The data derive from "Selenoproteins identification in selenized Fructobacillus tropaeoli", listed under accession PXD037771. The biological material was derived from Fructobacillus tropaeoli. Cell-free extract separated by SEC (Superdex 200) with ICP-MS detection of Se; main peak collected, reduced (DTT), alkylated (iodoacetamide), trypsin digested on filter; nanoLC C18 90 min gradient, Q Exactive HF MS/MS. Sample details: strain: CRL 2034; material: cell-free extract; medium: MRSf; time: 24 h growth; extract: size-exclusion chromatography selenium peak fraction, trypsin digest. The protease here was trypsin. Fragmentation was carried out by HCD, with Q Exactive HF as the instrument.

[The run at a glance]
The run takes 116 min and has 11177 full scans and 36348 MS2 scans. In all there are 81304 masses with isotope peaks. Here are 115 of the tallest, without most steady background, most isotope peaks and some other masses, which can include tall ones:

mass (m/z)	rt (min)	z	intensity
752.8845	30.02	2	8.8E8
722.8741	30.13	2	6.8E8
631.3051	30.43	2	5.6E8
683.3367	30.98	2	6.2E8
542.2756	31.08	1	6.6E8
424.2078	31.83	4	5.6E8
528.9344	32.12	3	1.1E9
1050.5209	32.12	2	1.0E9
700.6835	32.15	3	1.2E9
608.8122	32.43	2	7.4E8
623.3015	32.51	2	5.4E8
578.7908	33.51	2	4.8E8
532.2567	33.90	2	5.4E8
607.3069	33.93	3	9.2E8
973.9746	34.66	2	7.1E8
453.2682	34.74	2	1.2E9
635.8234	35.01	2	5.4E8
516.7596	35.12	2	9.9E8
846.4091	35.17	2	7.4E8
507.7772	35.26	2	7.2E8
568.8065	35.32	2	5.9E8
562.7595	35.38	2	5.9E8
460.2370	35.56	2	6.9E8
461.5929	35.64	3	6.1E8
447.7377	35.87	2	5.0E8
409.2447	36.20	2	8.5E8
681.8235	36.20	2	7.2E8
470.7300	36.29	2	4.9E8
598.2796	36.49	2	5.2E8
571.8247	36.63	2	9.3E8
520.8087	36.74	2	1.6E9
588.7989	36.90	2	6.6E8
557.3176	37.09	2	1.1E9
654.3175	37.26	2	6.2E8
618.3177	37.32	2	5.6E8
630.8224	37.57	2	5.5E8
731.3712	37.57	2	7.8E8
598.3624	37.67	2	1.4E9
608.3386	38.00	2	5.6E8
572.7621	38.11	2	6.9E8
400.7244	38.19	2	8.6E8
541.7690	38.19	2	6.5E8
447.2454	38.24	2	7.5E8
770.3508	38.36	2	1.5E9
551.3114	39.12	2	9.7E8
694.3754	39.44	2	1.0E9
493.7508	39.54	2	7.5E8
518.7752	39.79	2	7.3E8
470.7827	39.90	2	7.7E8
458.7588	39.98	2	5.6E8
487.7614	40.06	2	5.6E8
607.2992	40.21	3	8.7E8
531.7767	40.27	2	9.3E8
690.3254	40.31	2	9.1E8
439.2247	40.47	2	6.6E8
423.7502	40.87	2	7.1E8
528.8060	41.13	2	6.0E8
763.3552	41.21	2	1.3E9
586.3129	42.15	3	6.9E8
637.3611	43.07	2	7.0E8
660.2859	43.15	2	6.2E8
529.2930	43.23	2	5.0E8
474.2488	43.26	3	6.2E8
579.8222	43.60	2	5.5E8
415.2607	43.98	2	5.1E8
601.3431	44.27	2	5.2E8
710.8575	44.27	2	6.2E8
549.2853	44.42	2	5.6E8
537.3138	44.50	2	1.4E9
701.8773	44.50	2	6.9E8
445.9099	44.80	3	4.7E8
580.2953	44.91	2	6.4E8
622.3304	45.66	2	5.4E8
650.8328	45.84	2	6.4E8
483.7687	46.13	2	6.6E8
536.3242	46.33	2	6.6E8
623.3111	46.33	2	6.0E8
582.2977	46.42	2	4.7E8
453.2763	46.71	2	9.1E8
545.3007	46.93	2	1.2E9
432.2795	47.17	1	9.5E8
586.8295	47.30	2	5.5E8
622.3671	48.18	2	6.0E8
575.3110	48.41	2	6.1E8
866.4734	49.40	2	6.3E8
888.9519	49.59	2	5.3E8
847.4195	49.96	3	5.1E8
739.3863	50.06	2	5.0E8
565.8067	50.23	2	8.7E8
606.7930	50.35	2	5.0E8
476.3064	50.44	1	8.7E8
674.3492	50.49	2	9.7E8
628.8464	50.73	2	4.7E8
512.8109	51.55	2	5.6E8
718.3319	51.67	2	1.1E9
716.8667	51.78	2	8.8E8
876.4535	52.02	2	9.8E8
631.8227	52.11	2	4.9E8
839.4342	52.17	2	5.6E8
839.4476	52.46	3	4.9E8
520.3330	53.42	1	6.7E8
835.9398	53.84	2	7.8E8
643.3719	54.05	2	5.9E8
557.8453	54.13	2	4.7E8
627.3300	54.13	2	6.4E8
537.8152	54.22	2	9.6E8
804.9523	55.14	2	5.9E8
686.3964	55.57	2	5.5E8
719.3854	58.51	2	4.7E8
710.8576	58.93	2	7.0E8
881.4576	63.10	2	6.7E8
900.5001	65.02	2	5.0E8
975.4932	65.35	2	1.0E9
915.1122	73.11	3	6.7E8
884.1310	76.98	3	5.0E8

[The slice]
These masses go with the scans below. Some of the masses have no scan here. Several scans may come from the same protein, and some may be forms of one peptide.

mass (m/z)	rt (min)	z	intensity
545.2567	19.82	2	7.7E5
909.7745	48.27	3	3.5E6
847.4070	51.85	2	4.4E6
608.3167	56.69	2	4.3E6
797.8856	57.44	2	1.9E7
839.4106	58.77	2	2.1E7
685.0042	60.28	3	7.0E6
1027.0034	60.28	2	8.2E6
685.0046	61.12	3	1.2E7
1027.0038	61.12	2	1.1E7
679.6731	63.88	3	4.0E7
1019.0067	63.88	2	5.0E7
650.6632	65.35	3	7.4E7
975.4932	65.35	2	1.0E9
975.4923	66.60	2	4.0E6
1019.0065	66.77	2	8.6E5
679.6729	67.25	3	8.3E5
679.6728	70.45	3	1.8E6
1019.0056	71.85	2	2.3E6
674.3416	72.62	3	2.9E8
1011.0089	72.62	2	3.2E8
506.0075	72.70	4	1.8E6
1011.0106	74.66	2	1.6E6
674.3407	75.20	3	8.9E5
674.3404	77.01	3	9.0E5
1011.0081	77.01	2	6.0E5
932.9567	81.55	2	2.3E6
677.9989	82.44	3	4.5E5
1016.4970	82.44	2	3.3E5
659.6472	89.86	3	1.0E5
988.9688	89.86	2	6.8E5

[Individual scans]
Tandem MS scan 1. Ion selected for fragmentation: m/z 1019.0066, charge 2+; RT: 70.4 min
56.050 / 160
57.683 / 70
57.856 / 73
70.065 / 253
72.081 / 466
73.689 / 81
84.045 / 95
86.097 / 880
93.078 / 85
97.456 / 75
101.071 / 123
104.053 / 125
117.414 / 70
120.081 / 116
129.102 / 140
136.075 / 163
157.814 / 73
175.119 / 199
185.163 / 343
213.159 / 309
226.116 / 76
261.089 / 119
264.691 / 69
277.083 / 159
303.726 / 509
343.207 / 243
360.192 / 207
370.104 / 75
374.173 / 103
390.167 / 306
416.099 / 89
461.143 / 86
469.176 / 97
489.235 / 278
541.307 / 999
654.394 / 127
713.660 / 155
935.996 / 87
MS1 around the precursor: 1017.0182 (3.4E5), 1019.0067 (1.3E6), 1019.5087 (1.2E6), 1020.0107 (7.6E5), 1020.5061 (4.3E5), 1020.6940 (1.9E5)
Candidate sequences:
  VIM[Oxidation]ELMDAVDSYIPTPAR, probability 0.90
Source protein: Elongation factor Tu (tuf, A0A3F3H228)
Annotation: 175.119 [y1]; 343.207 [y3]; 541.307 [y5]; 654.394 [y6]; 213.159 [b2]; 360.192 [b3]; 489.235 [b4]; 185.163 [a2]; 277.083 [internal-M[Oxidation]E]; 374.173 [internal-ELM]; 390.167 [internal-IM[Oxidation]E]; 70.065 [immonium P]; 72.081 [immonium V]; 84.045 [immonium E-H2O]; 86.097 [immonium L/I]; 104.053 [immonium M]; 136.075 [immonium Y]

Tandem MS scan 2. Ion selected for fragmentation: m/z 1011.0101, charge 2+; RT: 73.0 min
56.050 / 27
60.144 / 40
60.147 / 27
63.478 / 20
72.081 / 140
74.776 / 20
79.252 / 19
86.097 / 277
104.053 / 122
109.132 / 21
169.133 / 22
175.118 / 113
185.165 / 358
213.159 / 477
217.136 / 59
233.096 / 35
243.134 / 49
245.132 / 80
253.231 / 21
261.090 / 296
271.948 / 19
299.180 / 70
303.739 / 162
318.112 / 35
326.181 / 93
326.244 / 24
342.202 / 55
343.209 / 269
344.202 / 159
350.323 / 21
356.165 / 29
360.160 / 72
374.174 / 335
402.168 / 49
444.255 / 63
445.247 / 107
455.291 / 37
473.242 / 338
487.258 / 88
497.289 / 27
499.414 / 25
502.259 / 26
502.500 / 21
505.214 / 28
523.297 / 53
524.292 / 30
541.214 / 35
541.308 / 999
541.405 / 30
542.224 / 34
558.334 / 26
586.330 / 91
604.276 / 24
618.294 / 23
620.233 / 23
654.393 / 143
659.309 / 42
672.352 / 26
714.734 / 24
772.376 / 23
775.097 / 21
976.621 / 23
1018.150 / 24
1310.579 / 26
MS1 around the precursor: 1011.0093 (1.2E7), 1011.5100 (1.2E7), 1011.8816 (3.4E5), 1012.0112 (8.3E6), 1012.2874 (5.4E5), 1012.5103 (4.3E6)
Against scan 1, the neutral mass is about 15.99 Da lighter. Shared peaks include scan 1's b2, y1, y3, y5 and y6. Moved by the same mass: scan 1's b3 to 344.202, b4 to 473.242.
Candidate sequences:
  VIMELMDAVDSYIPTPAR, probability 0.99
Source protein: Elongation factor Tu (tuf, A0A3F3H228)
Annotation: 175.118 [y1]; 343.209 [y3]; 444.255 [y4]; 541.308 [y5]; 654.393 [y6]; 213.159 [b2]; 344.202 [b3]; 473.242 [b4]; 586.330 [b5]; 326.181 [y3-NH3]; 523.297 [y5-H2O]; 185.165 [a2]; 445.247 [a4]; 558.334 [a5]; 217.136 [internal-IM-CO]; 233.096 [internal-ME-CO]; 243.134 [internal-EL]; 245.132 [internal-IM]; 261.090 [internal-ME]; 318.112 [internal-MDA]; 356.165 [internal-IME-H2O]; 360.160 [internal-LMD]; 374.174 [internal-IME]; 487.258 [internal-IMEL]; 505.214 [internal-MELM]; 72.081 [immonium V]; 86.097 [immonium L/I]; 104.053 [immonium M]

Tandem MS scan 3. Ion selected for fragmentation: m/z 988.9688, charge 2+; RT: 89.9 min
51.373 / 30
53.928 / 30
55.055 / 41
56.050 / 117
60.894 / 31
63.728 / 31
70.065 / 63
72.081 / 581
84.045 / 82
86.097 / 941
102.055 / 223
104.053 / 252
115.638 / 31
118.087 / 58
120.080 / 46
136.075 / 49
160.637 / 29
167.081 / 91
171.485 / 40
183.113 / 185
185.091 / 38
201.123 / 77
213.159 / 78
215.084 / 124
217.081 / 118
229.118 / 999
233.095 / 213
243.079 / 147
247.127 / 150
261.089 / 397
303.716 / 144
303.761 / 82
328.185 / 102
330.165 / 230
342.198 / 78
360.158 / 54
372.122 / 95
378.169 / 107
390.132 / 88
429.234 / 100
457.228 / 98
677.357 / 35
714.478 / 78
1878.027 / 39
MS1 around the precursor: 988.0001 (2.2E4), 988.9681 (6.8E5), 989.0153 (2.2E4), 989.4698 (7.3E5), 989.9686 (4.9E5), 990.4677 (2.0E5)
Candidate sequences:
  TDLVDDEELIDLVEMEV, probability 0.90
Source protein: Elongation factor Tu (tuf, A0A3F3H228)
Annotation: 118.087 [y1]; 247.127 [y2]; 378.169 [y3]; 217.081 [b2]; 330.165 [b3]; 429.234 [b4]; 229.118 [y2-H2O]; 360.158 [y3-H2O]; 213.159 [internal-LV]; 233.095 [internal-EM-CO]; 243.079 [internal-EM-H2O]; 261.089 [internal-EM]; 328.185 [internal-DLV]; 372.122 [internal-EME-H2O]; 390.132 [internal-EME]; 457.228 [internal-DLVE]; 72.081 [immonium V]; 84.045 [immonium E-H2O]; 86.097 [immonium L/I]; 102.055 [immonium E]; 104.053 [immonium M]

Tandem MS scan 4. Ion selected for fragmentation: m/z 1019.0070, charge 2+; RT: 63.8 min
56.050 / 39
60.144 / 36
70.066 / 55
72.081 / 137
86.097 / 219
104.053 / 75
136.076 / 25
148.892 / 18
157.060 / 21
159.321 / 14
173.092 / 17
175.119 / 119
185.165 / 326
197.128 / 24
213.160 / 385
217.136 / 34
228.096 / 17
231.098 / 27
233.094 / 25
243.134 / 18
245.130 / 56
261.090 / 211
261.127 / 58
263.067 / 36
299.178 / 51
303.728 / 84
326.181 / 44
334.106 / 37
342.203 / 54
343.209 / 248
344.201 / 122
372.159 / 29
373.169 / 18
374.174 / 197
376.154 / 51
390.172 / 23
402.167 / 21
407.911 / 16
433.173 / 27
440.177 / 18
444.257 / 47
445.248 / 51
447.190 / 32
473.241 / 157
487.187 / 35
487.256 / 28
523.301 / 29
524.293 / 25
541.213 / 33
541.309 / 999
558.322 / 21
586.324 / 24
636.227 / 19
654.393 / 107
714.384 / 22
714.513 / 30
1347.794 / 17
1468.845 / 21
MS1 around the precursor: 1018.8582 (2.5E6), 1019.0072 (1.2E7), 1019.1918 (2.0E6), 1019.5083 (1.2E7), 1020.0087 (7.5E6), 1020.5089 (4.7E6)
Same precursor as scan 1, but 7 min earlier. A modification may sit on another residue here, which would move the fragments between the two sites. Shared peaks include scan 1's b2, y1, y3, y5 and y6.
Candidate sequences:
  VIMELM[Oxidation]DAVDSYIPTPAR, probability 0.99
Source protein: Elongation factor Tu (tuf, A0A3F3H228)
Annotation: 175.119 [y1]; 343.209 [y3]; 444.257 [y4]; 541.309 [y5]; 654.393 [y6]; 213.160 [b2]; 344.201 [b3]; 473.241 [b4]; 586.324 [b5]; 326.181 [y3-NH3]; 523.301 [y5-H2O]; 185.165 [a2]; 445.248 [a4]; 217.136 [internal-IM-CO]; 233.094 [internal-ME-CO]; 243.134 [internal-EL]; 245.130 [internal-IM]; 261.090 [internal-ME]; 261.127 [internal-LM[Oxidation]]; 263.067 [internal-M[Oxidation]D]; 334.106 [internal-M[Oxidation]DA]; 372.159 [internal-ELM[Oxidation]-H2O]; 373.169 [internal-AVDS]; 374.174 [internal-IME]; 376.154 [internal-LM[Oxidation]D]; 390.172 [internal-ELM[Oxidation]]; 433.173 [internal-M[Oxidation]DAV]; 447.190 [internal-LM[Oxidation]DA]; 487.256 [internal-IMEL]; 70.066 [immonium P]; 72.081 [immonium V]; 86.097 [immonium L/I]; 104.053 [immonium M]; 136.076 [immonium Y]

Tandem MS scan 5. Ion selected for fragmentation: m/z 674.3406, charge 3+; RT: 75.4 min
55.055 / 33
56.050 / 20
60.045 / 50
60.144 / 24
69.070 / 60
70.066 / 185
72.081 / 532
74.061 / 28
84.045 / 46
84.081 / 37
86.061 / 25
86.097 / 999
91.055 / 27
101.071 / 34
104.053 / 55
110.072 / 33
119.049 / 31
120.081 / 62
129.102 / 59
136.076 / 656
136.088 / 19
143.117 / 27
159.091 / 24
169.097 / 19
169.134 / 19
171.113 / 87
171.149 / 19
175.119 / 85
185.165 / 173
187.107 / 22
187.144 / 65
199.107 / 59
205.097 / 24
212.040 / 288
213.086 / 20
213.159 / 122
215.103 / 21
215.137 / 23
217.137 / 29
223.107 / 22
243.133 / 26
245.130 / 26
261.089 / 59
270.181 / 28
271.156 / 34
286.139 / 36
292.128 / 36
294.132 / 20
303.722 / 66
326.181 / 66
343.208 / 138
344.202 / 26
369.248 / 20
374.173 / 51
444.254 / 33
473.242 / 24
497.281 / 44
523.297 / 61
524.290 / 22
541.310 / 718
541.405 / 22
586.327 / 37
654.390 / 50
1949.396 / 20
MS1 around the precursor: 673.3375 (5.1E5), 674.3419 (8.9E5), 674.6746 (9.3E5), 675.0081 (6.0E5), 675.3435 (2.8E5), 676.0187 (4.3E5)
Same neutral mass as scan 2, at another charge, but 2 min later. Recurring here: that scan's b3, b4, b5, y1, y3, y4, y5 and y6.
Candidate sequences:
  VIMELMDAVDSYIPTPAR, probability 0.99
Source protein: Elongation factor Tu (tuf, A0A3F3H228)
Annotation: 175.119 [y1]; 343.208 [y3]; 444.254 [y4]; 541.310 [y5]; 271.156 [y5²⁺]; 654.390 [y6]; 213.159 [b2]; 344.202 [b3]; 473.242 [b4]; 586.327 [b5]; 326.181 [y3-NH3]; 523.297 [y5-H2O]; 524.290 [y5-NH3]; 185.165 [a2]; 143.117 [internal-AV-CO]; 169.097 [internal-PA]; 171.113 [internal-AV]; 187.107 [internal-VD-CO]; 199.107 [internal-PT]; 215.103 [internal-VD]; 215.137 [internal-EL-CO]; 217.137 [internal-IM-CO]; 243.133 [internal-EL]; 245.130 [internal-IM]; 261.089 [internal-ME]; 286.139 [internal-DAV]; 374.173 [internal-IME]; 60.045 [immonium S]; 70.066 [immonium P]; 72.081 [immonium V]; 74.061 [immonium T]; 84.045 [immonium E-H2O]; 86.097 [immonium L/I]; 104.053 [immonium M]; 136.076 [immonium Y]

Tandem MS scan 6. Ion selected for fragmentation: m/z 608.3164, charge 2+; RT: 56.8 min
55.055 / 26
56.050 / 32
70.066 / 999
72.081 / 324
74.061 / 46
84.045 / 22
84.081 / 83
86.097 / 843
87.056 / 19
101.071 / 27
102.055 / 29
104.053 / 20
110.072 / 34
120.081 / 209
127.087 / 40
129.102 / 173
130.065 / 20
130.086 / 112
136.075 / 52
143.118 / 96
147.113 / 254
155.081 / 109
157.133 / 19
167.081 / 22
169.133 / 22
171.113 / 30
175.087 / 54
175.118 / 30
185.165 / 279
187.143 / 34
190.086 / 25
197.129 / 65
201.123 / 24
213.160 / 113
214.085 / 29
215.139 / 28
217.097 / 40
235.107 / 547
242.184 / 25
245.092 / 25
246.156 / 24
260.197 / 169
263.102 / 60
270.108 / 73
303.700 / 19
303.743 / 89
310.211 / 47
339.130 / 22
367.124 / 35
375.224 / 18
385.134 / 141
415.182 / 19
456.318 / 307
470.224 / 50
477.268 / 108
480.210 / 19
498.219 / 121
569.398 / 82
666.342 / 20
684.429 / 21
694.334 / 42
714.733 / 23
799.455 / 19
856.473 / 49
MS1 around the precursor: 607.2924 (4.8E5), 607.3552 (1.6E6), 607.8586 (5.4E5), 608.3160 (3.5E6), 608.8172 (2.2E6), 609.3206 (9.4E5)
Candidate sequences:
  DFPGDDIPVIK, probability 0.99
Source protein: Elongation factor Tu (tuf, A0A3F3H228)
Annotation: 147.113 [y1]; 260.197 [y2]; 456.318 [y4]; 569.398 [y5]; 684.429 [y6]; 799.455 [y7]; 856.473 [y8]; 477.268 [y9²⁺]; 263.102 [b2]; 129.102 [y1-H2O]; 130.086 [y1-NH3]; 242.184 [y2-H2O]; 245.092 [b2-H2O]; 235.107 [a2]; 127.087 [internal-PG-CO]; 155.081 [internal-PG]; 169.133 [internal-PV-CO]; 185.165 [internal-VI-CO]; 197.129 [internal-PV]; 213.160 [internal-VI]; 270.108 [internal-PGD]; 310.211 [internal-IPV]; 385.134 [internal-PGDD]; 498.219 [internal-PGDDI]; 70.066 [immonium P]; 72.081 [immonium V]; 84.081 [immonium K-NH3]; 86.097 [immonium L/I]; 120.081 [immonium F]

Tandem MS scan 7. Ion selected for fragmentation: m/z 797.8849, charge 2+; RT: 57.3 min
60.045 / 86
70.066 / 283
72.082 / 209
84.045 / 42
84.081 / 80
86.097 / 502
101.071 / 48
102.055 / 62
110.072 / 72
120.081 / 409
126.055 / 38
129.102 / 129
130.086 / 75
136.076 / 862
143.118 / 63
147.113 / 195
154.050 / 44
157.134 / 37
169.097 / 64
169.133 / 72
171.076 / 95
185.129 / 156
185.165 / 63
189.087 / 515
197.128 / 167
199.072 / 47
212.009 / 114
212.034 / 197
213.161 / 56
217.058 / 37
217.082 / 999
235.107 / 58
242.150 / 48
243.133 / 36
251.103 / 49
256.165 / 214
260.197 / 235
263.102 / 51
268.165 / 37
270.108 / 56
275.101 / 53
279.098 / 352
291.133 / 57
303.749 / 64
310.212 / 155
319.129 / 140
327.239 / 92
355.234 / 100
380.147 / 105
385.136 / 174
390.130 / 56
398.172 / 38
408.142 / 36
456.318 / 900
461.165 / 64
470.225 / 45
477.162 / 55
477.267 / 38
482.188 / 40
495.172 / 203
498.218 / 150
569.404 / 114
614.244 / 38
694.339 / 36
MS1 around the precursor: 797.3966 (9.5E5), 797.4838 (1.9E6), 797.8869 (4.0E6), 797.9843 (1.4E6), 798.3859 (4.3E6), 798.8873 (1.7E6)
Against scan 6, the neutral mass is about 379.14 Da heavier. The peaks in common include scan 6's y1, y2, y4, y5 and y9²⁺.
Candidate sequences:
  SEYDFPGDDIPVIK, probability 0.99
Source protein: Elongation factor Tu (tuf, A0A3F3H228)
Annotation: 147.113 [y1]; 260.197 [y2]; 456.318 [y4]; 569.404 [y5]; 477.267 [y9²⁺]; 217.082 [b2]; 380.147 [b3]; 495.172 [b4]; 129.102 [y1-H2O]; 130.086 [y1-NH3]; 199.072 [b2-H2O]; 477.162 [b4-H2O]; 60.045 [a1]; 189.087 [a2]; 169.133 [internal-PV-CO]; 185.165 [internal-VI-CO]; 197.128 [internal-PV]; 213.161 [internal-VI]; 235.107 [internal-DF-CO]; 251.103 [internal-YD-CO]; 263.102 [internal-DF]; 270.108 [internal-PGD]; 279.098 [internal-YD]; 310.212 [internal-IPV]; 385.136 [internal-PGDD]; 390.130 [internal-EYD-H2O]; 408.142 [internal-EYD]; 498.218 [internal-PGDDI]; 70.066 [immonium P]; 72.082 [immonium V]; 84.045 [immonium E-H2O]; 84.081 [immonium K-NH3]; 86.097 [immonium L/I]; 102.055 [immonium E]; 120.081 [immonium F]; 136.076 [immonium Y]

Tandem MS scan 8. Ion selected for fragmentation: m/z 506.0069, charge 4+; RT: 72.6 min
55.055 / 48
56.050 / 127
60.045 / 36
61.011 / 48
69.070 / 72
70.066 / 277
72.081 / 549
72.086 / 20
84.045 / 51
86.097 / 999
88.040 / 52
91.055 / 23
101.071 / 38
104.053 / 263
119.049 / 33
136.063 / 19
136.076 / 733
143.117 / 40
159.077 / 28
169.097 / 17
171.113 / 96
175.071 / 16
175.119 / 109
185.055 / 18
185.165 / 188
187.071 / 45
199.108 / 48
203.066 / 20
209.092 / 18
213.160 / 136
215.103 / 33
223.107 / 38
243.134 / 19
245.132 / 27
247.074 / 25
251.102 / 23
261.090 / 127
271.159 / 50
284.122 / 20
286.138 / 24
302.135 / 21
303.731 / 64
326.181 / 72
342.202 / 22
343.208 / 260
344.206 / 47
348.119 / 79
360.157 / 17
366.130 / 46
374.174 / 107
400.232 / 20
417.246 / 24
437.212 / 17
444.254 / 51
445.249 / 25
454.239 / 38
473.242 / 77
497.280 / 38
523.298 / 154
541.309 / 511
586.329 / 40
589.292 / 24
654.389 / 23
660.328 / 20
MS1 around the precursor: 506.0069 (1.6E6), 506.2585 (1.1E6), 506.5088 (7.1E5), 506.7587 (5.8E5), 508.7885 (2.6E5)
Same neutral mass as scan 5, at another charge, but 3 min earlier. The peaks in common include scan 5's b4, b5, y1, y3, y4, y5, y5²⁺ and y6.
Candidate sequences:
  VIMELMDAVDSYIPTPAR, probability 0.99
Source protein: Elongation factor Tu (tuf, A0A3F3H228)
Annotation: 175.119 [y1]; 343.208 [y3]; 444.254 [y4]; 541.309 [y5]; 271.159 [y5²⁺]; 654.389 [y6]; 213.160 [b2]; 473.242 [b4]; 586.329 [b5]; 326.181 [y3-NH3]; 523.298 [y5-H2O]; 400.232 [y7-H2O²⁺]; 185.165 [a2]; 445.249 [a4]; 143.117 [internal-AV-CO]; 159.077 [internal-DA-CO]; 169.097 [internal-PA]; 171.113 [internal-AV]; 175.071 [internal-DS-CO]; 185.055 [internal-DS-H2O]; 187.071 [internal-DA]; 199.108 [internal-PT]; 203.066 [internal-DS]; 215.103 [internal-VD]; 223.107 [internal-SY-CO]; 243.134 [internal-EL]; 245.132 [internal-IM]; 247.074 [internal-MD]; 251.102 [internal-SY]; 261.090 [internal-ME]; 284.122 [internal-VDS-H2O]; 286.138 [internal-DAV]; 302.135 [internal-VDS]; 348.119 [internal-DSY-H2O]; 360.157 [internal-LMD]; 366.130 [internal-DSY]; 374.174 [internal-IME]; 60.045 [immonium S]; 70.066 [immonium P]; 72.081 [immonium V]; 84.045 [immonium E-H2O]; 86.097 [immonium L/I]; 88.040 [immonium D]; 104.053 [immonium M]; 136.076 [immonium Y]

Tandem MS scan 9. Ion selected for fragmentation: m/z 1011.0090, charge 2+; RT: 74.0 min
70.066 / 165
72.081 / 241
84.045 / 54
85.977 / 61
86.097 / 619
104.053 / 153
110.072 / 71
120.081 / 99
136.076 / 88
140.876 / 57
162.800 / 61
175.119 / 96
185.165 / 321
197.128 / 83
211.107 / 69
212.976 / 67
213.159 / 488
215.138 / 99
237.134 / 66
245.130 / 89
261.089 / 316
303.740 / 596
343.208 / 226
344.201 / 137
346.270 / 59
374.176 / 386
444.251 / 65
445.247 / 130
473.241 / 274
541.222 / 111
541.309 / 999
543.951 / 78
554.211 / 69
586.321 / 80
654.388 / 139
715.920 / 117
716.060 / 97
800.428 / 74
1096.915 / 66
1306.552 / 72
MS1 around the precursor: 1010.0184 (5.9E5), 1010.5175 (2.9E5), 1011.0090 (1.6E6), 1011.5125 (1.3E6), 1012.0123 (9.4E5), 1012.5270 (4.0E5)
Same precursor as scan 2. The peaks in common include that scan's b3, b4, b5, y1, y3, y4, y5 and y6.
Candidate sequences:
  VIMELMDAVDSYIPTPAR, probability 0.99
Source protein: Elongation factor Tu (tuf, A0A3F3H228)
Annotation: 175.119 [y1]; 343.208 [y3]; 444.251 [y4]; 541.309 [y5]; 654.388 [y6]; 213.159 [b2]; 344.201 [b3]; 473.241 [b4]; 586.321 [b5]; 800.428 [y7-NH3]; 185.165 [a2]; 445.247 [a4]; 245.130 [internal-IM]; 261.089 [internal-ME]; 374.176 [internal-IME]; 70.066 [immonium P]; 72.081 [immonium V]; 84.045 [immonium E-H2O]; 86.097 [immonium L/I]; 104.053 [immonium M]; 136.076 [immonium Y]

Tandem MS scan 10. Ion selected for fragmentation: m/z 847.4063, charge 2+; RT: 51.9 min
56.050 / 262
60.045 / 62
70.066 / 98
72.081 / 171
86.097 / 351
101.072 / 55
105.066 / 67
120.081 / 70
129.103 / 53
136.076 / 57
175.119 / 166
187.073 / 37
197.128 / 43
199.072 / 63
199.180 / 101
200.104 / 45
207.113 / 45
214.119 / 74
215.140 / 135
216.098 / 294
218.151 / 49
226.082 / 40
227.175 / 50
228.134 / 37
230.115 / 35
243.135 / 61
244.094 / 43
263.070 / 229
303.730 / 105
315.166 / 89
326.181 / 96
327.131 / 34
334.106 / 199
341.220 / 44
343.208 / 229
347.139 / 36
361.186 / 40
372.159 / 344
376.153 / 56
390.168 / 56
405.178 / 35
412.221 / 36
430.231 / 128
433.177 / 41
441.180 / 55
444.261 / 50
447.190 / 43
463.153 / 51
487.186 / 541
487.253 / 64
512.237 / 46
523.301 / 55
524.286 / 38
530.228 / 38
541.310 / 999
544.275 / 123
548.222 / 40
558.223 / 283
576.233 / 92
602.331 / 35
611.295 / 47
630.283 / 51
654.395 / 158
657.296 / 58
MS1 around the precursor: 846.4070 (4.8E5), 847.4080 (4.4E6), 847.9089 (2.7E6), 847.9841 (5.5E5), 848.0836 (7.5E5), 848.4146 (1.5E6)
Against scan 1, this peptide measures about 343.20 Da lighter. Recurring here: that scan's y1, y3, y5 and y6.
Candidate sequences:
  ELM[Oxidation]DAVDSYIPTPAR, probability 0.99
Source protein: Elongation factor Tu (tuf, A0A3F3H228)
Annotation: 175.119 [y1]; 343.208 [y3]; 444.261 [y4]; 541.310 [y5]; 654.395 [y6]; 243.135 [b2]; 390.168 [b3]; 576.233 [b5]; 326.181 [y3-NH3]; 523.301 [y5-H2O]; 524.286 [y5-NH3]; 372.159 [b3-H2O]; 487.186 [b4-H2O]; 512.237 [b5-CH4SO]; 558.223 [b5-H2O]; 657.296 [b6-H2O]; 215.140 [a2]; 187.073 [internal-DA]; 263.070 [internal-M[Oxidation]D]; 334.106 [internal-M[Oxidation]DA]; 376.153 [internal-LM[Oxidation]D]; 433.177 [internal-M[Oxidation]DAV]; 447.190 [internal-LM[Oxidation]DA]; 60.045 [immonium S]; 70.066 [immonium P]; 72.081 [immonium V]; 86.097 [immonium L/I]; 136.076 [immonium Y]

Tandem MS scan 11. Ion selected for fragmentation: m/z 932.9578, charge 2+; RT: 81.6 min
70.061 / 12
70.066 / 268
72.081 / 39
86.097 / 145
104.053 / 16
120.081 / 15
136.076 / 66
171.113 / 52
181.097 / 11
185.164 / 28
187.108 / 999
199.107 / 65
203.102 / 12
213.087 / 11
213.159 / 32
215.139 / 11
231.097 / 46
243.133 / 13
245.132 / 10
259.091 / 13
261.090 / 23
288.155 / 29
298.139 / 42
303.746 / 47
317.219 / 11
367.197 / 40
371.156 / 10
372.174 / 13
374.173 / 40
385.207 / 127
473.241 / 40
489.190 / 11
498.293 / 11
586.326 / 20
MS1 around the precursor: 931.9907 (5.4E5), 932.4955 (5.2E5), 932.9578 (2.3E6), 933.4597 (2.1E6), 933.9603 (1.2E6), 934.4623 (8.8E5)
Relative to scan 8, this peptide measures about 156.10 Da lighter. Recurring here: that scan's b2, b4 and b5. Moved by the same mass: that scan's y3 to 187.108 (y2 here), y4 to 288.155 (y3 here), y5 to 385.207 (y4 here), y6 to 498.293 (y5 here).
Candidate sequences:
  VIMELMDAVDSYIPTPA, probability 0.90
Source protein: Elongation factor Tu (tuf, A0A3F3H228)
Annotation: 187.108 [y2]; 288.155 [y3]; 385.207 [y4]; 498.293 [y5]; 213.159 [b2]; 473.241 [b4]; 586.326 [b5]; 367.197 [y4-H2O]; 185.164 [a2]; 171.113 [internal-AV]; 181.097 [internal-PT-H2O]; 199.107 [internal-PT]; 215.139 [internal-EL-CO]; 243.133 [internal-EL]; 245.132 [internal-IM]; 261.090 [internal-ME]; 374.173 [internal-IME]; 70.066 [immonium P]; 72.081 [immonium V]; 86.097 [immonium L/I]; 104.053 [immonium M]; 136.076 [immonium Y]

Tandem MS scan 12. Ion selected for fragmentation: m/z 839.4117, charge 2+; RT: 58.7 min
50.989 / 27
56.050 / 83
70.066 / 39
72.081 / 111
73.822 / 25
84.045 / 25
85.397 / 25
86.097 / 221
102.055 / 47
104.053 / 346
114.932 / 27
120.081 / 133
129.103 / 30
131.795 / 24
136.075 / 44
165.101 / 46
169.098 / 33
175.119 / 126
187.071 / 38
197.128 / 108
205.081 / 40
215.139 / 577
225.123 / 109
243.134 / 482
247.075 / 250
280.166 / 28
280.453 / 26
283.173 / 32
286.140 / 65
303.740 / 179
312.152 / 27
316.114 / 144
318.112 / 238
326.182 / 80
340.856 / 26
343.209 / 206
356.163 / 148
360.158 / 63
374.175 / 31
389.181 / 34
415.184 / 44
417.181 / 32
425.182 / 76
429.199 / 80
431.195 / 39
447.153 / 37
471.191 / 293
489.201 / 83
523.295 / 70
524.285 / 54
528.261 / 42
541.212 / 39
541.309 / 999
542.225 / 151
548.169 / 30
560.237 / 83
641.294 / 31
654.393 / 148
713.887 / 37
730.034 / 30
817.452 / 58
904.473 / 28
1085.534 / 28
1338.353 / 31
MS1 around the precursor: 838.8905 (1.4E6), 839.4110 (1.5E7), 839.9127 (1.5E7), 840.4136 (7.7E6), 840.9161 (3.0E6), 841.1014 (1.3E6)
Relative to scan 10, this peptide measures about 15.99 Da lighter. The peaks in common include scan 10's b2, y1, y3, y5 and y6. Shifted by that mass: scan 10's b3 to 374.175, b5 to 560.237.
Candidate sequences:
  ELMDAVDSYIPTPAR, probability 0.99
Source protein: Elongation factor Tu (tuf, A0A3F3H228)
Annotation: 175.119 [y1]; 343.209 [y3]; 541.309 [y5]; 654.393 [y6]; 817.452 [y7]; 243.134 [b2]; 374.175 [b3]; 489.201 [b4]; 560.237 [b5]; 326.182 [y3-NH3]; 523.295 [y5-H2O]; 524.285 [y5-NH3]; 225.123 [b2-H2O]; 356.163 [b3-H2O]; 471.191 [b4-H2O]; 542.225 [b5-H2O]; 641.294 [b6-H2O]; 102.055 [a1]; 215.139 [a2]; 169.098 [internal-PA]; 187.071 [internal-DA]; 247.075 [internal-MD]; 286.140 [internal-DAV]; 318.112 [internal-MDA]; 360.158 [internal-LMD]; 417.181 [internal-MDAV]; 431.195 [internal-LMDA]; 70.066 [immonium P]; 72.081 [immonium V]; 84.045 [immonium E-H2O]; 86.097 [immonium L/I]; 104.053 [immonium M]; 136.075 [immonium Y]

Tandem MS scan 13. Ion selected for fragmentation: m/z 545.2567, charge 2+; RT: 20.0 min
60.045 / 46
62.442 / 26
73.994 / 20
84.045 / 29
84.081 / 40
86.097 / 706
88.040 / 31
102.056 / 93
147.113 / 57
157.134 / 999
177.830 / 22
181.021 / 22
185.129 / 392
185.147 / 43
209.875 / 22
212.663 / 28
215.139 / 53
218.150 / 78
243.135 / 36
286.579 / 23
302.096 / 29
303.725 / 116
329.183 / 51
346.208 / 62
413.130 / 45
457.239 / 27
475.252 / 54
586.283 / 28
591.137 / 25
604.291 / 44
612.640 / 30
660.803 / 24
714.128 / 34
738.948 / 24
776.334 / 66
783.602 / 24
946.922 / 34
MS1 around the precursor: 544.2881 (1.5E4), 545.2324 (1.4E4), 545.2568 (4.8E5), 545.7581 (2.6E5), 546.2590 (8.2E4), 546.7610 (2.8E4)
Candidate sequences:
  ALEGDEEQAK, probability 0.99
Source protein: Elongation factor Tu (tuf, A0A3F3H228)
Annotation: 147.113 [y1]; 218.150 [y2]; 346.208 [y3]; 475.252 [y4]; 604.291 [y5]; 776.334 [y7]; 185.129 [b2]; 329.183 [y3-NH3]; 457.239 [y4-H2O]; 586.283 [y5-H2O]; 157.134 [a2]; 215.139 [internal-LE-CO]; 243.135 [internal-LE]; 302.096 [internal-EGD]; 84.045 [immonium E-H2O]; 84.081 [immonium K-NH3]; 86.097 [immonium L/I]; 88.040 [immonium D]; 102.056 [immonium E]

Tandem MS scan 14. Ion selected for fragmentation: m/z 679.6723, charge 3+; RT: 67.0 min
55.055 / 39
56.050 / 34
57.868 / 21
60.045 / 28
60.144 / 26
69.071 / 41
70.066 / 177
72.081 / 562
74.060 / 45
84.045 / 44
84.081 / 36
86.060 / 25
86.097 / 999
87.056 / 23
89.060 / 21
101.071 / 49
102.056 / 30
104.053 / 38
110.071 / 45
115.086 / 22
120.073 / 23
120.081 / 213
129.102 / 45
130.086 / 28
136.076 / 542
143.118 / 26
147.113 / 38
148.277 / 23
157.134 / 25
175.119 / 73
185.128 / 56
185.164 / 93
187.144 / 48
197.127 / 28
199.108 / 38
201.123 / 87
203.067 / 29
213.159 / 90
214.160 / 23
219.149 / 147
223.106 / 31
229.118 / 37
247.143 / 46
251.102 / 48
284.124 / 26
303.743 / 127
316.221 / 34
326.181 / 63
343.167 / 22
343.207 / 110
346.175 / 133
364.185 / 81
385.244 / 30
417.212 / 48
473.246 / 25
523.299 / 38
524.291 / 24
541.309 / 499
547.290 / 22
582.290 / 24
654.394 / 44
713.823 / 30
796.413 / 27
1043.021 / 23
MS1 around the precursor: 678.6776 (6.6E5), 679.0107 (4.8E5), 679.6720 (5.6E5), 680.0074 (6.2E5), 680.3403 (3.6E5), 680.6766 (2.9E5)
Same neutral mass as scan 1, at another charge, but 3 min earlier. A modification may sit on another residue here, which would move the fragments between the two sites. The peaks in common include scan 1's b2, y1, y3, y5 and y6.
Candidate sequences:
  VIMELM[Oxidation]DAVDSYIPTPAR, probability 0.80
  VIM[Oxidation]ELMDAVDSYIPTPAR, probability 0.10
Same sequence; the site is what is uncertain.
Source protein: Elongation factor Tu (tuf, A0A3F3H228)
Annotation for the leading candidate: 175.119 [y1]; 343.207 [y3]; 541.309 [y5]; 654.394 [y6]; 213.159 [b2]; 473.246 [b4]; 326.181 [y3-NH3]; 523.299 [y5-H2O]; 185.164 [a2]; 199.108 [internal-PT]; 203.067 [internal-DS]; 223.106 [internal-SY-CO]; 251.102 [internal-SY]; 346.175 [internal-SYI-H2O]; 364.185 [internal-SYI]; 60.045 [immonium S]; 70.066 [immonium P]; 72.081 [immonium V]; 74.060 [immonium T]; 84.045 [immonium E-H2O]; 86.097 [immonium L/I]; 102.056 [immonium E]; 104.053 [immonium M]; 136.076 [immonium Y]; 214.160 [b2 13C]

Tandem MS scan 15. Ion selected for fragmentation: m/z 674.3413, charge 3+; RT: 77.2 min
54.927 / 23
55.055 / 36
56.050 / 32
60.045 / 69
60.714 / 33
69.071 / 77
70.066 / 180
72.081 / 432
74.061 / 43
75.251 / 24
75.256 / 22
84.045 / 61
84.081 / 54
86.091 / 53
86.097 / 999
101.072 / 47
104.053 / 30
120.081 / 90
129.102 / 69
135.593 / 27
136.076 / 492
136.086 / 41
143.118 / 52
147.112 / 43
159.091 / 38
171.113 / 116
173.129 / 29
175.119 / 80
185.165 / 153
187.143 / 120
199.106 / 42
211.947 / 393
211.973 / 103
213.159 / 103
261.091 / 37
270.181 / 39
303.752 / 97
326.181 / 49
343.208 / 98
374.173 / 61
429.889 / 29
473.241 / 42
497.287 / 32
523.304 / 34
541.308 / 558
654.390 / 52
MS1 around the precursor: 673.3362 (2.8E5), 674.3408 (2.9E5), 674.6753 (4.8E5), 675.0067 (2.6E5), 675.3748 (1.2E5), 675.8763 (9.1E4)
Same neutral mass as scan 9, in a different charge state, but 3 min later. Recurring here: scan 9's b2, b4, y1, y3, y5 and y6.
Candidate sequences:
  VIMELMDAVDSYIPTPAR, probability 0.90
Source protein: Elongation factor Tu (tuf, A0A3F3H228)
Annotation: 175.119 [y1]; 343.208 [y3]; 541.308 [y5]; 654.390 [y6]; 213.159 [b2]; 473.241 [b4]; 326.181 [y3-NH3]; 185.165 [a2]; 143.118 [internal-AV-CO]; 171.113 [internal-AV]; 199.106 [internal-PT]; 261.091 [internal-ME]; 374.173 [internal-IME]; 60.045 [immonium S]; 70.066 [immonium P]; 72.081 [immonium V]; 74.061 [immonium T]; 84.045 [immonium E-H2O]; 86.097 [immonium L/I]; 104.053 [immonium M]; 136.076 [immonium Y]

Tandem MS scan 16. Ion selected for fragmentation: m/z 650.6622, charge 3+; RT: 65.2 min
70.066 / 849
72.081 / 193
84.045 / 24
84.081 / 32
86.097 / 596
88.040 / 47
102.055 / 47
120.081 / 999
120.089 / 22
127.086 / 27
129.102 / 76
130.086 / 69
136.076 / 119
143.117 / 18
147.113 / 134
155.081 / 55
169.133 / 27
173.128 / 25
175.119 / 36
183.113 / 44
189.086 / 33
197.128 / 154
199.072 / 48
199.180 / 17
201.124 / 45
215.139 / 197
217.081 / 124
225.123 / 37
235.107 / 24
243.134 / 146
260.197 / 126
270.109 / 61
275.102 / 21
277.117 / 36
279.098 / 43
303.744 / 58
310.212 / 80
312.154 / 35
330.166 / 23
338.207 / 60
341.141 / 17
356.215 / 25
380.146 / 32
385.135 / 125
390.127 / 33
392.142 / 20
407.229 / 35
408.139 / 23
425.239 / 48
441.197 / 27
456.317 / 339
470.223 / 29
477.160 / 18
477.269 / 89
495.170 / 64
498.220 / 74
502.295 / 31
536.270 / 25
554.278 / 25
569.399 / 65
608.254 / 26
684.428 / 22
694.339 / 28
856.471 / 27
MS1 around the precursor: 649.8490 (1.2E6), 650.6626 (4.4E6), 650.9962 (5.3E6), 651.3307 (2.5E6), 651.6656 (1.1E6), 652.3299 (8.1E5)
Compared with scan 7, this peptide measures about 355.21 Da heavier. Recurring here: scan 7's y1, y2, y4, y5 and y9²⁺.
Candidate sequences:
  ELLSEYDFPGDDIPVIK, probability 0.99
Source protein: Elongation factor Tu (tuf, A0A3F3H228)
Annotation: 147.113 [y1]; 260.197 [y2]; 456.317 [y4]; 569.399 [y5]; 684.428 [y6]; 856.471 [y8]; 477.269 [y9²⁺]; 243.134 [b2]; 356.215 [b3]; 129.102 [y1-H2O]; 130.086 [y1-NH3]; 225.123 [b2-H2O]; 338.207 [b3-H2O]; 425.239 [b4-H2O]; 554.278 [b5-H2O]; 102.055 [a1]; 215.139 [a2]; 127.086 [internal-PG-CO]; 155.081 [internal-PG]; 169.133 [internal-PV-CO]; 173.128 [internal-LS-CO]; 183.113 [internal-LS-H2O]; 189.086 [internal-SE-CO]; 197.128 [internal-PV]; 199.072 [internal-SE-H2O]; 201.124 [internal-LS]; 217.081 [internal-SE]; 270.109 [internal-PGD]; 279.098 [internal-YD]; 310.212 [internal-IPV]; 312.154 [internal-LSE-H2O]; 330.166 [internal-LSE]; 380.146 [internal-SEY]; 385.135 [internal-PGDD]; 390.127 [internal-EYD-H2O]; 408.139 [internal-EYD]; 441.197 [internal-DDIP]; 495.170 [internal-SEYD]; 498.220 [internal-PGDDI]; 70.066 [immonium P]; 72.081 [immonium V]; 84.045 [immonium E-H2O]; 84.081 [immonium K-NH3]; 86.097 [immonium L/I]; 88.040 [immonium D]; 120.081 [immonium F]; 136.076 [immonium Y]

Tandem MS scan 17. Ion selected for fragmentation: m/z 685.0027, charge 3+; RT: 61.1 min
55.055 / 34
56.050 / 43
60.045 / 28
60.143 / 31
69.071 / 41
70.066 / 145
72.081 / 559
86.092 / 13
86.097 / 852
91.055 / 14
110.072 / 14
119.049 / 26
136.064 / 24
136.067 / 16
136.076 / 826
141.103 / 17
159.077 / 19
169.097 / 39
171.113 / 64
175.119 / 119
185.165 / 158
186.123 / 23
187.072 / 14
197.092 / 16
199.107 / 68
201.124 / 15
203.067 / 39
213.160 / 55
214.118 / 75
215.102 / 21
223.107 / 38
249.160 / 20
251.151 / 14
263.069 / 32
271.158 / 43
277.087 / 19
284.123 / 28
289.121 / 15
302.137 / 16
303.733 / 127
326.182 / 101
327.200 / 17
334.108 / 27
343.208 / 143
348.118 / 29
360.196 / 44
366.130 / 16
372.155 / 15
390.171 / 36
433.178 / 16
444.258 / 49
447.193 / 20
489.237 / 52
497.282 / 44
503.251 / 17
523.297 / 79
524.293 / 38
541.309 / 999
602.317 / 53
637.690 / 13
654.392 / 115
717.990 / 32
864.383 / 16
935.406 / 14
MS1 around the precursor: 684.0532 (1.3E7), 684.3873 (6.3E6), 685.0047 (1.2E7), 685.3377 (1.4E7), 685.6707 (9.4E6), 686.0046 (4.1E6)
Against scan 4, this peptide measures about 15.99 Da heavier. Shared peaks include that scan's b2, y1, y3, y4, y5 and y6. Shifted by that mass: that scan's b3 to 360.196, b4 to 489.237, b5 to 602.317.
Candidate sequences:
  VIM[Oxidation]ELM[Oxidation]DAVDSYIPTPAR, probability 0.99
Source protein: Elongation factor Tu (tuf, A0A3F3H228)
Annotation: 175.119 [y1]; 343.208 [y3]; 444.258 [y4]; 541.309 [y5]; 271.158 [y5²⁺]; 654.392 [y6]; 213.160 [b2]; 360.196 [b3]; 489.237 [b4]; 602.317 [b5]; 864.383 [b7]; 326.182 [y3-NH3]; 214.118 [y4-NH3²⁺]; 523.297 [y5-H2O]; 185.165 [a2]; 141.103 [internal-PA-CO]; 159.077 [internal-DA-CO]; 169.097 [internal-PA]; 171.113 [internal-AV]; 187.072 [internal-DA]; 199.107 [internal-PT]; 203.067 [internal-DS]; 215.102 [internal-VD]; 263.069 [internal-M[Oxidation]D]; 277.087 [internal-M[Oxidation]E]; 284.123 [internal-VDS-H2O]; 302.137 [internal-VDS]; 334.108 [internal-M[Oxidation]DA]; 348.118 [internal-DSY-H2O]; 366.130 [internal-DSY]; 390.171 [internal-IM[Oxidation]E]; 433.178 [internal-M[Oxidation]DAV]; 447.193 [internal-LM[Oxidation]DA]; 503.251 [internal-IM[Oxidation]EL]; 60.045 [immonium S]; 70.066 [immonium P]; 72.081 [immonium V]; 86.097 [immonium L/I]; 136.076 [immonium Y]

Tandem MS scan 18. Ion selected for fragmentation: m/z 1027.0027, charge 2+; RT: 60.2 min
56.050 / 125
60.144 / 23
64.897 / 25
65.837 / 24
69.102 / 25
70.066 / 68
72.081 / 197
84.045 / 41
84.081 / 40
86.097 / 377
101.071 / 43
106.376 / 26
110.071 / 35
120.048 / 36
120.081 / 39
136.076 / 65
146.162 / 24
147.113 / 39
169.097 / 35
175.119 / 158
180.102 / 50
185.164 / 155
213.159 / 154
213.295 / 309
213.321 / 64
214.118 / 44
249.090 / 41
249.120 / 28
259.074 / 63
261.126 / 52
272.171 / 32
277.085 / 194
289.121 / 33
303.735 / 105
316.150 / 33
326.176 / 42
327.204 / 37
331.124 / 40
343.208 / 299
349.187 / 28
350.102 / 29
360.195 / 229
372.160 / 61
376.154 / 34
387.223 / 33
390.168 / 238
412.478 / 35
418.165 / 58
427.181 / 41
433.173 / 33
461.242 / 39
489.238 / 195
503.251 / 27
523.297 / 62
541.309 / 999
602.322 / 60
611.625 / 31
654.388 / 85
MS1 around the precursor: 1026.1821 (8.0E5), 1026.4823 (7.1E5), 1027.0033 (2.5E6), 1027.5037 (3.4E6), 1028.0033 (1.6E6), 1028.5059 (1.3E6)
The same neutral mass as scan 17, at another charge. The peaks in common include that scan's b2, b3, b4, b5, y1, y3, y5 and y6.
Candidate sequences:
  VIM[Oxidation]ELM[Oxidation]DAVDSYIPTPAR, probability 0.90
Source protein: Elongation factor Tu (tuf, A0A3F3H228)
Annotation: 175.119 [y1]; 343.208 [y3]; 541.309 [y5]; 654.388 [y6]; 213.159 [b2]; 360.195 [b3]; 489.238 [b4]; 602.322 [b5]; 523.297 [y5-H2O]; 185.164 [a2]; 461.242 [a4]; 169.097 [internal-PA]; 249.090 [internal-M[Oxidation]E-CO]; 259.074 [internal-M[Oxidation]E-H2O]; 261.126 [internal-IM[Oxidation]]; 277.085 [internal-M[Oxidation]E]; 372.160 [internal-IM[Oxidation]E-H2O]; 376.154 [internal-LM[Oxidation]D]; 390.168 [internal-IM[Oxidation]E]; 433.173 [internal-M[Oxidation]DAV]; 503.251 [internal-IM[Oxidation]EL]; 70.066 [immonium P]; 72.081 [immonium V]; 84.045 [immonium E-H2O]; 86.097 [immonium L/I]; 136.076 [immonium Y]

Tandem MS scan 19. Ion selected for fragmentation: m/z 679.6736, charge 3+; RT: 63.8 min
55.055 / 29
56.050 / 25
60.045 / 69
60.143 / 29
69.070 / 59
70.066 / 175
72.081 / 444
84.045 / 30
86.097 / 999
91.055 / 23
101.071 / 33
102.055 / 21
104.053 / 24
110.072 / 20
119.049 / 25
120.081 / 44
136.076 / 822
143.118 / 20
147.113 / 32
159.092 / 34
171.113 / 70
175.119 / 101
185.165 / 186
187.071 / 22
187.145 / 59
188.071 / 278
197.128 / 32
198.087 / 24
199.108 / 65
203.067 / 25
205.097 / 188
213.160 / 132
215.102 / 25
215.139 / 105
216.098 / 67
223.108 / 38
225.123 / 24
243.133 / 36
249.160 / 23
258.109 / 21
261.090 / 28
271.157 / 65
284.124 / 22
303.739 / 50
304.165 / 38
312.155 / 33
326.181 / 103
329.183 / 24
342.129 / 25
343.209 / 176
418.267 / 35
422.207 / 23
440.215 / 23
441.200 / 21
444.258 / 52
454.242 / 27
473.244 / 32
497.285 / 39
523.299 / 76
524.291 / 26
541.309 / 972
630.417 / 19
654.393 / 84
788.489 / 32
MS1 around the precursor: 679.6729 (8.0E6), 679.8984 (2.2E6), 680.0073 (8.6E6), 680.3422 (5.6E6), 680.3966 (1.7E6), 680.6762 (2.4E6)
The same neutral mass as scan 1, in a different charge state, but 7 min earlier. A modification may sit on another residue here, which would move the fragments between the two sites. Shared peaks include that scan's b2, y1, y3, y5 and y6.
Candidate sequences:
  VIMELM[Oxidation]DAVDSYIPTPAR, probability 0.85
Source protein: Elongation factor Tu (tuf, A0A3F3H228)
Annotation: 175.119 [y1]; 343.209 [y3]; 444.258 [y4]; 541.309 [y5]; 271.157 [y5²⁺]; 654.393 [y6]; 213.160 [b2]; 473.244 [b4]; 326.181 [y3-NH3]; 523.299 [y5-H2O]; 185.165 [a2]; 143.118 [internal-AV-CO]; 171.113 [internal-AV]; 187.071 [internal-DA]; 199.108 [internal-PT]; 203.067 [internal-DS]; 215.102 [internal-VD]; 215.139 [internal-EL-CO]; 225.123 [internal-EL-H2O]; 243.133 [internal-EL]; 261.090 [internal-ME]; 60.045 [immonium S]; 70.066 [immonium P]; 72.081 [immonium V]; 84.045 [immonium E-H2O]; 86.097 [immonium L/I]; 102.055 [immonium E]; 104.053 [immonium M]; 136.076 [immonium Y]

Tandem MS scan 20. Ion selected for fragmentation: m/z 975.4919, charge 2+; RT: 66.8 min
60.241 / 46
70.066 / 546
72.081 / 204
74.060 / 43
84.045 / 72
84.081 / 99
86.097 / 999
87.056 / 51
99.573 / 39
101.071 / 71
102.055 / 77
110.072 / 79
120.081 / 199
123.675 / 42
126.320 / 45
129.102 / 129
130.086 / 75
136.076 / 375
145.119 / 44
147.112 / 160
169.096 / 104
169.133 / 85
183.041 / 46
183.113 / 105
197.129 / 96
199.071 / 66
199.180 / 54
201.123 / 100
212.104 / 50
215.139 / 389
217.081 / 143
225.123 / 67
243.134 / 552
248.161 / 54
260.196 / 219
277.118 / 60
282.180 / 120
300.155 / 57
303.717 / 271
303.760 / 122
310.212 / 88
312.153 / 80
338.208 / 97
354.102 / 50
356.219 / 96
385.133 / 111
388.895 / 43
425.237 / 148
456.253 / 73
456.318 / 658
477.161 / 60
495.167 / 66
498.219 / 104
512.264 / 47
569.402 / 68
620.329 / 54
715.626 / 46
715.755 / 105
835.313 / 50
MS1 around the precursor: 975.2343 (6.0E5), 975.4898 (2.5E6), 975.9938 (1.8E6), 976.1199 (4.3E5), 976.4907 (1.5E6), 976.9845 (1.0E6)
Same neutral mass as scan 16, in a different charge state, but 2 min later. Recurring here: that scan's b2, b3, y1, y2, y4 and y5.
Candidate sequences:
  ELLSEYDFPGDDIPVIK, probability 0.90
Source protein: Elongation factor Tu (tuf, A0A3F3H228)
Annotation: 147.112 [y1]; 260.196 [y2]; 456.318 [y4]; 569.402 [y5]; 243.134 [b2]; 356.219 [b3]; 129.102 [y1-H2O]; 130.086 [y1-NH3]; 225.123 [b2-H2O]; 338.208 [b3-H2O]; 425.237 [b4-H2O]; 102.055 [a1]; 215.139 [a2]; 169.133 [internal-PV-CO]; 183.113 [internal-LS-H2O]; 197.129 [internal-PV]; 199.071 [internal-SE-H2O]; 201.123 [internal-LS]; 217.081 [internal-SE]; 310.212 [internal-IPV]; 385.133 [internal-PGDD]; 498.219 [internal-PGDDI]; 70.066 [immonium P]; 72.081 [immonium V]; 84.045 [immonium E-H2O]; 84.081 [immonium K-NH3]; 86.097 [immonium L/I]; 120.081 [immonium F]; 136.076 [immonium Y]

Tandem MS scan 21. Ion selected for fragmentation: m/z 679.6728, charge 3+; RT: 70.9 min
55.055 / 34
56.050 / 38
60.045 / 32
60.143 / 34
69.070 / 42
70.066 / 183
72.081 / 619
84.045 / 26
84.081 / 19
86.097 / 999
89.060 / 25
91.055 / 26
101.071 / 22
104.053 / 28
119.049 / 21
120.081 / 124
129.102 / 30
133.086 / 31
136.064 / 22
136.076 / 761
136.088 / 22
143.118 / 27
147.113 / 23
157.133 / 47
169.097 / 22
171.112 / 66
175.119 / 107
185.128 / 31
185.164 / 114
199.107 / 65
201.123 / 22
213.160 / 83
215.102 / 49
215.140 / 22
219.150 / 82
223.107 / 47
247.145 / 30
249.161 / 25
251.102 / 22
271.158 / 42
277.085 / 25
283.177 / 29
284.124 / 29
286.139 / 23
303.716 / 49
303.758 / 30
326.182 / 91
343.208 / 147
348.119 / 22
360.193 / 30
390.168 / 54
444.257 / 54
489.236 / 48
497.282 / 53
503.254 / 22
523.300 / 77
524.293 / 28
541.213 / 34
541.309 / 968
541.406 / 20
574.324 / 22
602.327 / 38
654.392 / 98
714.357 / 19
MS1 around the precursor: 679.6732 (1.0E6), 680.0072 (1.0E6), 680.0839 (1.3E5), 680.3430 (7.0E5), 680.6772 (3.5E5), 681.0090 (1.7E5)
The same neutral mass as scan 1, in a different charge state. Shared peaks include scan 1's b2, b3, b4, y1, y3, y5 and y6.
Candidate sequences:
  VIM[Oxidation]ELMDAVDSYIPTPAR, probability 0.99
Source protein: Elongation factor Tu (tuf, A0A3F3H228)
Annotation: 175.119 [y1]; 343.208 [y3]; 444.257 [y4]; 541.309 [y5]; 271.158 [y5²⁺]; 654.392 [y6]; 213.160 [b2]; 360.193 [b3]; 489.236 [b4]; 602.327 [b5]; 326.182 [y3-NH3]; 523.300 [y5-H2O]; 185.164 [a2]; 574.324 [a5]; 143.118 [internal-AV-CO]; 169.097 [internal-PA]; 171.112 [internal-AV]; 199.107 [internal-PT]; 215.102 [internal-VD]; 223.107 [internal-SY-CO]; 251.102 [internal-SY]; 277.085 [internal-M[Oxidation]E]; 286.139 [internal-DAV]; 390.168 [internal-IM[Oxidation]E]; 503.254 [internal-IM[Oxidation]EL]; 60.045 [immonium S]; 70.066 [immonium P]; 72.081 [immonium V]; 84.045 [immonium E-H2O]; 86.097 [immonium L/I]; 104.053 [immonium M]; 136.076 [immonium Y]

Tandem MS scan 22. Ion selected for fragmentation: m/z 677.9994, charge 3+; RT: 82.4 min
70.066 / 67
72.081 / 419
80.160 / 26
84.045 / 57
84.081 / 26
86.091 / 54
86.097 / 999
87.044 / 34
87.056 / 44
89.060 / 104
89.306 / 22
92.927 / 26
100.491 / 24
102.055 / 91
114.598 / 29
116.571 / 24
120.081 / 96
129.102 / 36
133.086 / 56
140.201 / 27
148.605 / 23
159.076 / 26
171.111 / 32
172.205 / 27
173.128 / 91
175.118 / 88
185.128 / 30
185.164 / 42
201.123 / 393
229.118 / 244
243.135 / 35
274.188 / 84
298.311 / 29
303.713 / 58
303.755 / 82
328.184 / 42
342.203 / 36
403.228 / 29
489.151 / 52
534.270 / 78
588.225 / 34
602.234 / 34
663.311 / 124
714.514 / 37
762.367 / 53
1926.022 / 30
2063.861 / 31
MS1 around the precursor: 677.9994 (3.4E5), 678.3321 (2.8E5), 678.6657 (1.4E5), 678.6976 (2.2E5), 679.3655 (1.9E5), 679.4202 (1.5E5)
Candidate sequences:
  DLVDDEELIDLVEMEVR, probability 0.99
Source protein: Elongation factor Tu (tuf, A0A3F3H228)
Annotation: 175.118 [y1]; 274.188 [y2]; 403.228 [y3]; 534.270 [y4]; 663.311 [y5]; 229.118 [b2]; 328.184 [b3]; 201.123 [a2]; 243.135 [internal-EL]; 342.203 [internal-LID]; 72.081 [immonium V]; 84.045 [immonium E-H2O]; 86.097 [immonium L/I]; 102.055 [immonium E]

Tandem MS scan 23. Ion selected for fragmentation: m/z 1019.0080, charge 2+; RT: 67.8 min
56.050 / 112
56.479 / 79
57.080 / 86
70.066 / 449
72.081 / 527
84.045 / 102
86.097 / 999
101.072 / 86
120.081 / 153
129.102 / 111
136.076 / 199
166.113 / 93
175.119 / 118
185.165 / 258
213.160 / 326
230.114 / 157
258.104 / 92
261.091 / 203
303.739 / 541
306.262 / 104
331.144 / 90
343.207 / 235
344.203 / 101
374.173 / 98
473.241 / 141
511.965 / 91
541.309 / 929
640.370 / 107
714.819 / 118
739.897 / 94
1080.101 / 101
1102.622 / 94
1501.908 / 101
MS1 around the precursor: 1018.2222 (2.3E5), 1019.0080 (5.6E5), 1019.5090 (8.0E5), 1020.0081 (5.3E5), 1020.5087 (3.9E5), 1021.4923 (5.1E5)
Same precursor as scan 4, but 4 min later. Recurring here: scan 4's b2, b3, b4, y1, y3 and y5.
Candidate sequences:
  VIMELM[Oxidation]DAVDSYIPTPAR, probability 0.90
Source protein: Elongation factor Tu (tuf, A0A3F3H228)
Annotation: 175.119 [y1]; 343.207 [y3]; 541.309 [y5]; 213.160 [b2]; 344.203 [b3]; 473.241 [b4]; 185.165 [a2]; 261.091 [internal-ME]; 374.173 [internal-IME]; 70.066 [immonium P]; 72.081 [immonium V]; 84.045 [immonium E-H2O]; 86.097 [immonium L/I]; 136.076 [immonium Y]

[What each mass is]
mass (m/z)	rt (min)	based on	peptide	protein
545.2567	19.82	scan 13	ALEGDEEQAK	tuf
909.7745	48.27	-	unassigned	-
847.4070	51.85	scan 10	ELM[Oxidation]DAVDSYIPTPAR	tuf
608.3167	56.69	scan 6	DFPGDDIPVIK	tuf
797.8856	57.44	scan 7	SEYDFPGDDIPVIK	tuf
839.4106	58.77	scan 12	ELMDAVDSYIPTPAR	tuf
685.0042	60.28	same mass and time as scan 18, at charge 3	VIM[Oxidation]ELM[Oxidation]DAVDSYIPTPAR	tuf
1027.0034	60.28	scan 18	VIM[Oxidation]ELM[Oxidation]DAVDSYIPTPAR	tuf
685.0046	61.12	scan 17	VIM[Oxidation]ELM[Oxidation]DAVDSYIPTPAR	tuf
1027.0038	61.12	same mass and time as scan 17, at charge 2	VIM[Oxidation]ELM[Oxidation]DAVDSYIPTPAR	tuf
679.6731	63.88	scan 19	VIMELM[Oxidation]DAVDSYIPTPAR	tuf
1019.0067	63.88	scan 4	VIMELM[Oxidation]DAVDSYIPTPAR	tuf
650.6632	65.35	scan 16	ELLSEYDFPGDDIPVIK	tuf
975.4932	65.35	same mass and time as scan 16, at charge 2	ELLSEYDFPGDDIPVIK	tuf
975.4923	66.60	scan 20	ELLSEYDFPGDDIPVIK	tuf
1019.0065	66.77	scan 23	VIMELM[Oxidation]DAVDSYIPTPAR	tuf
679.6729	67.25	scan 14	VIMELM[Oxidation]DAVDSYIPTPAR (site uncertain)	tuf
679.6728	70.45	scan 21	VIM[Oxidation]ELMDAVDSYIPTPAR	tuf
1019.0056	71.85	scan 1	VIM[Oxidation]ELMDAVDSYIPTPAR	tuf
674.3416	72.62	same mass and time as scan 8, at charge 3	VIMELMDAVDSYIPTPAR	tuf
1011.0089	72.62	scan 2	VIMELMDAVDSYIPTPAR	tuf
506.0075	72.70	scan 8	VIMELMDAVDSYIPTPAR	tuf
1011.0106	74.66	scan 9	VIMELMDAVDSYIPTPAR	tuf
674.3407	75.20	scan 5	VIMELMDAVDSYIPTPAR	tuf
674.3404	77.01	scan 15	VIMELMDAVDSYIPTPAR	tuf
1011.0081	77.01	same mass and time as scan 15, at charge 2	VIMELMDAVDSYIPTPAR	tuf
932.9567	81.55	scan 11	VIMELMDAVDSYIPTPA	tuf
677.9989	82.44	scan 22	DLVDDEELIDLVEMEVR	tuf
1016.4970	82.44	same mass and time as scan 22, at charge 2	DLVDDEELIDLVEMEVR	tuf
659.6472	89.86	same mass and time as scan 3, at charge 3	TDLVDDEELIDLVEMEV	tuf
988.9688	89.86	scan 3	TDLVDDEELIDLVEMEV	tuf

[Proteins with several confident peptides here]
- Scans 1, 2, 3, 4, 5, 6, 7, 8, 9, 10, 11, 12, 13, 14, 15, 16, 17, 18, 19, 20, 21, 22 and 23: 9 peptides of Elongation factor Tu (tuf, A0A3F3H228). These scans cover residues 138-172 and 178-205 of its 395 residues.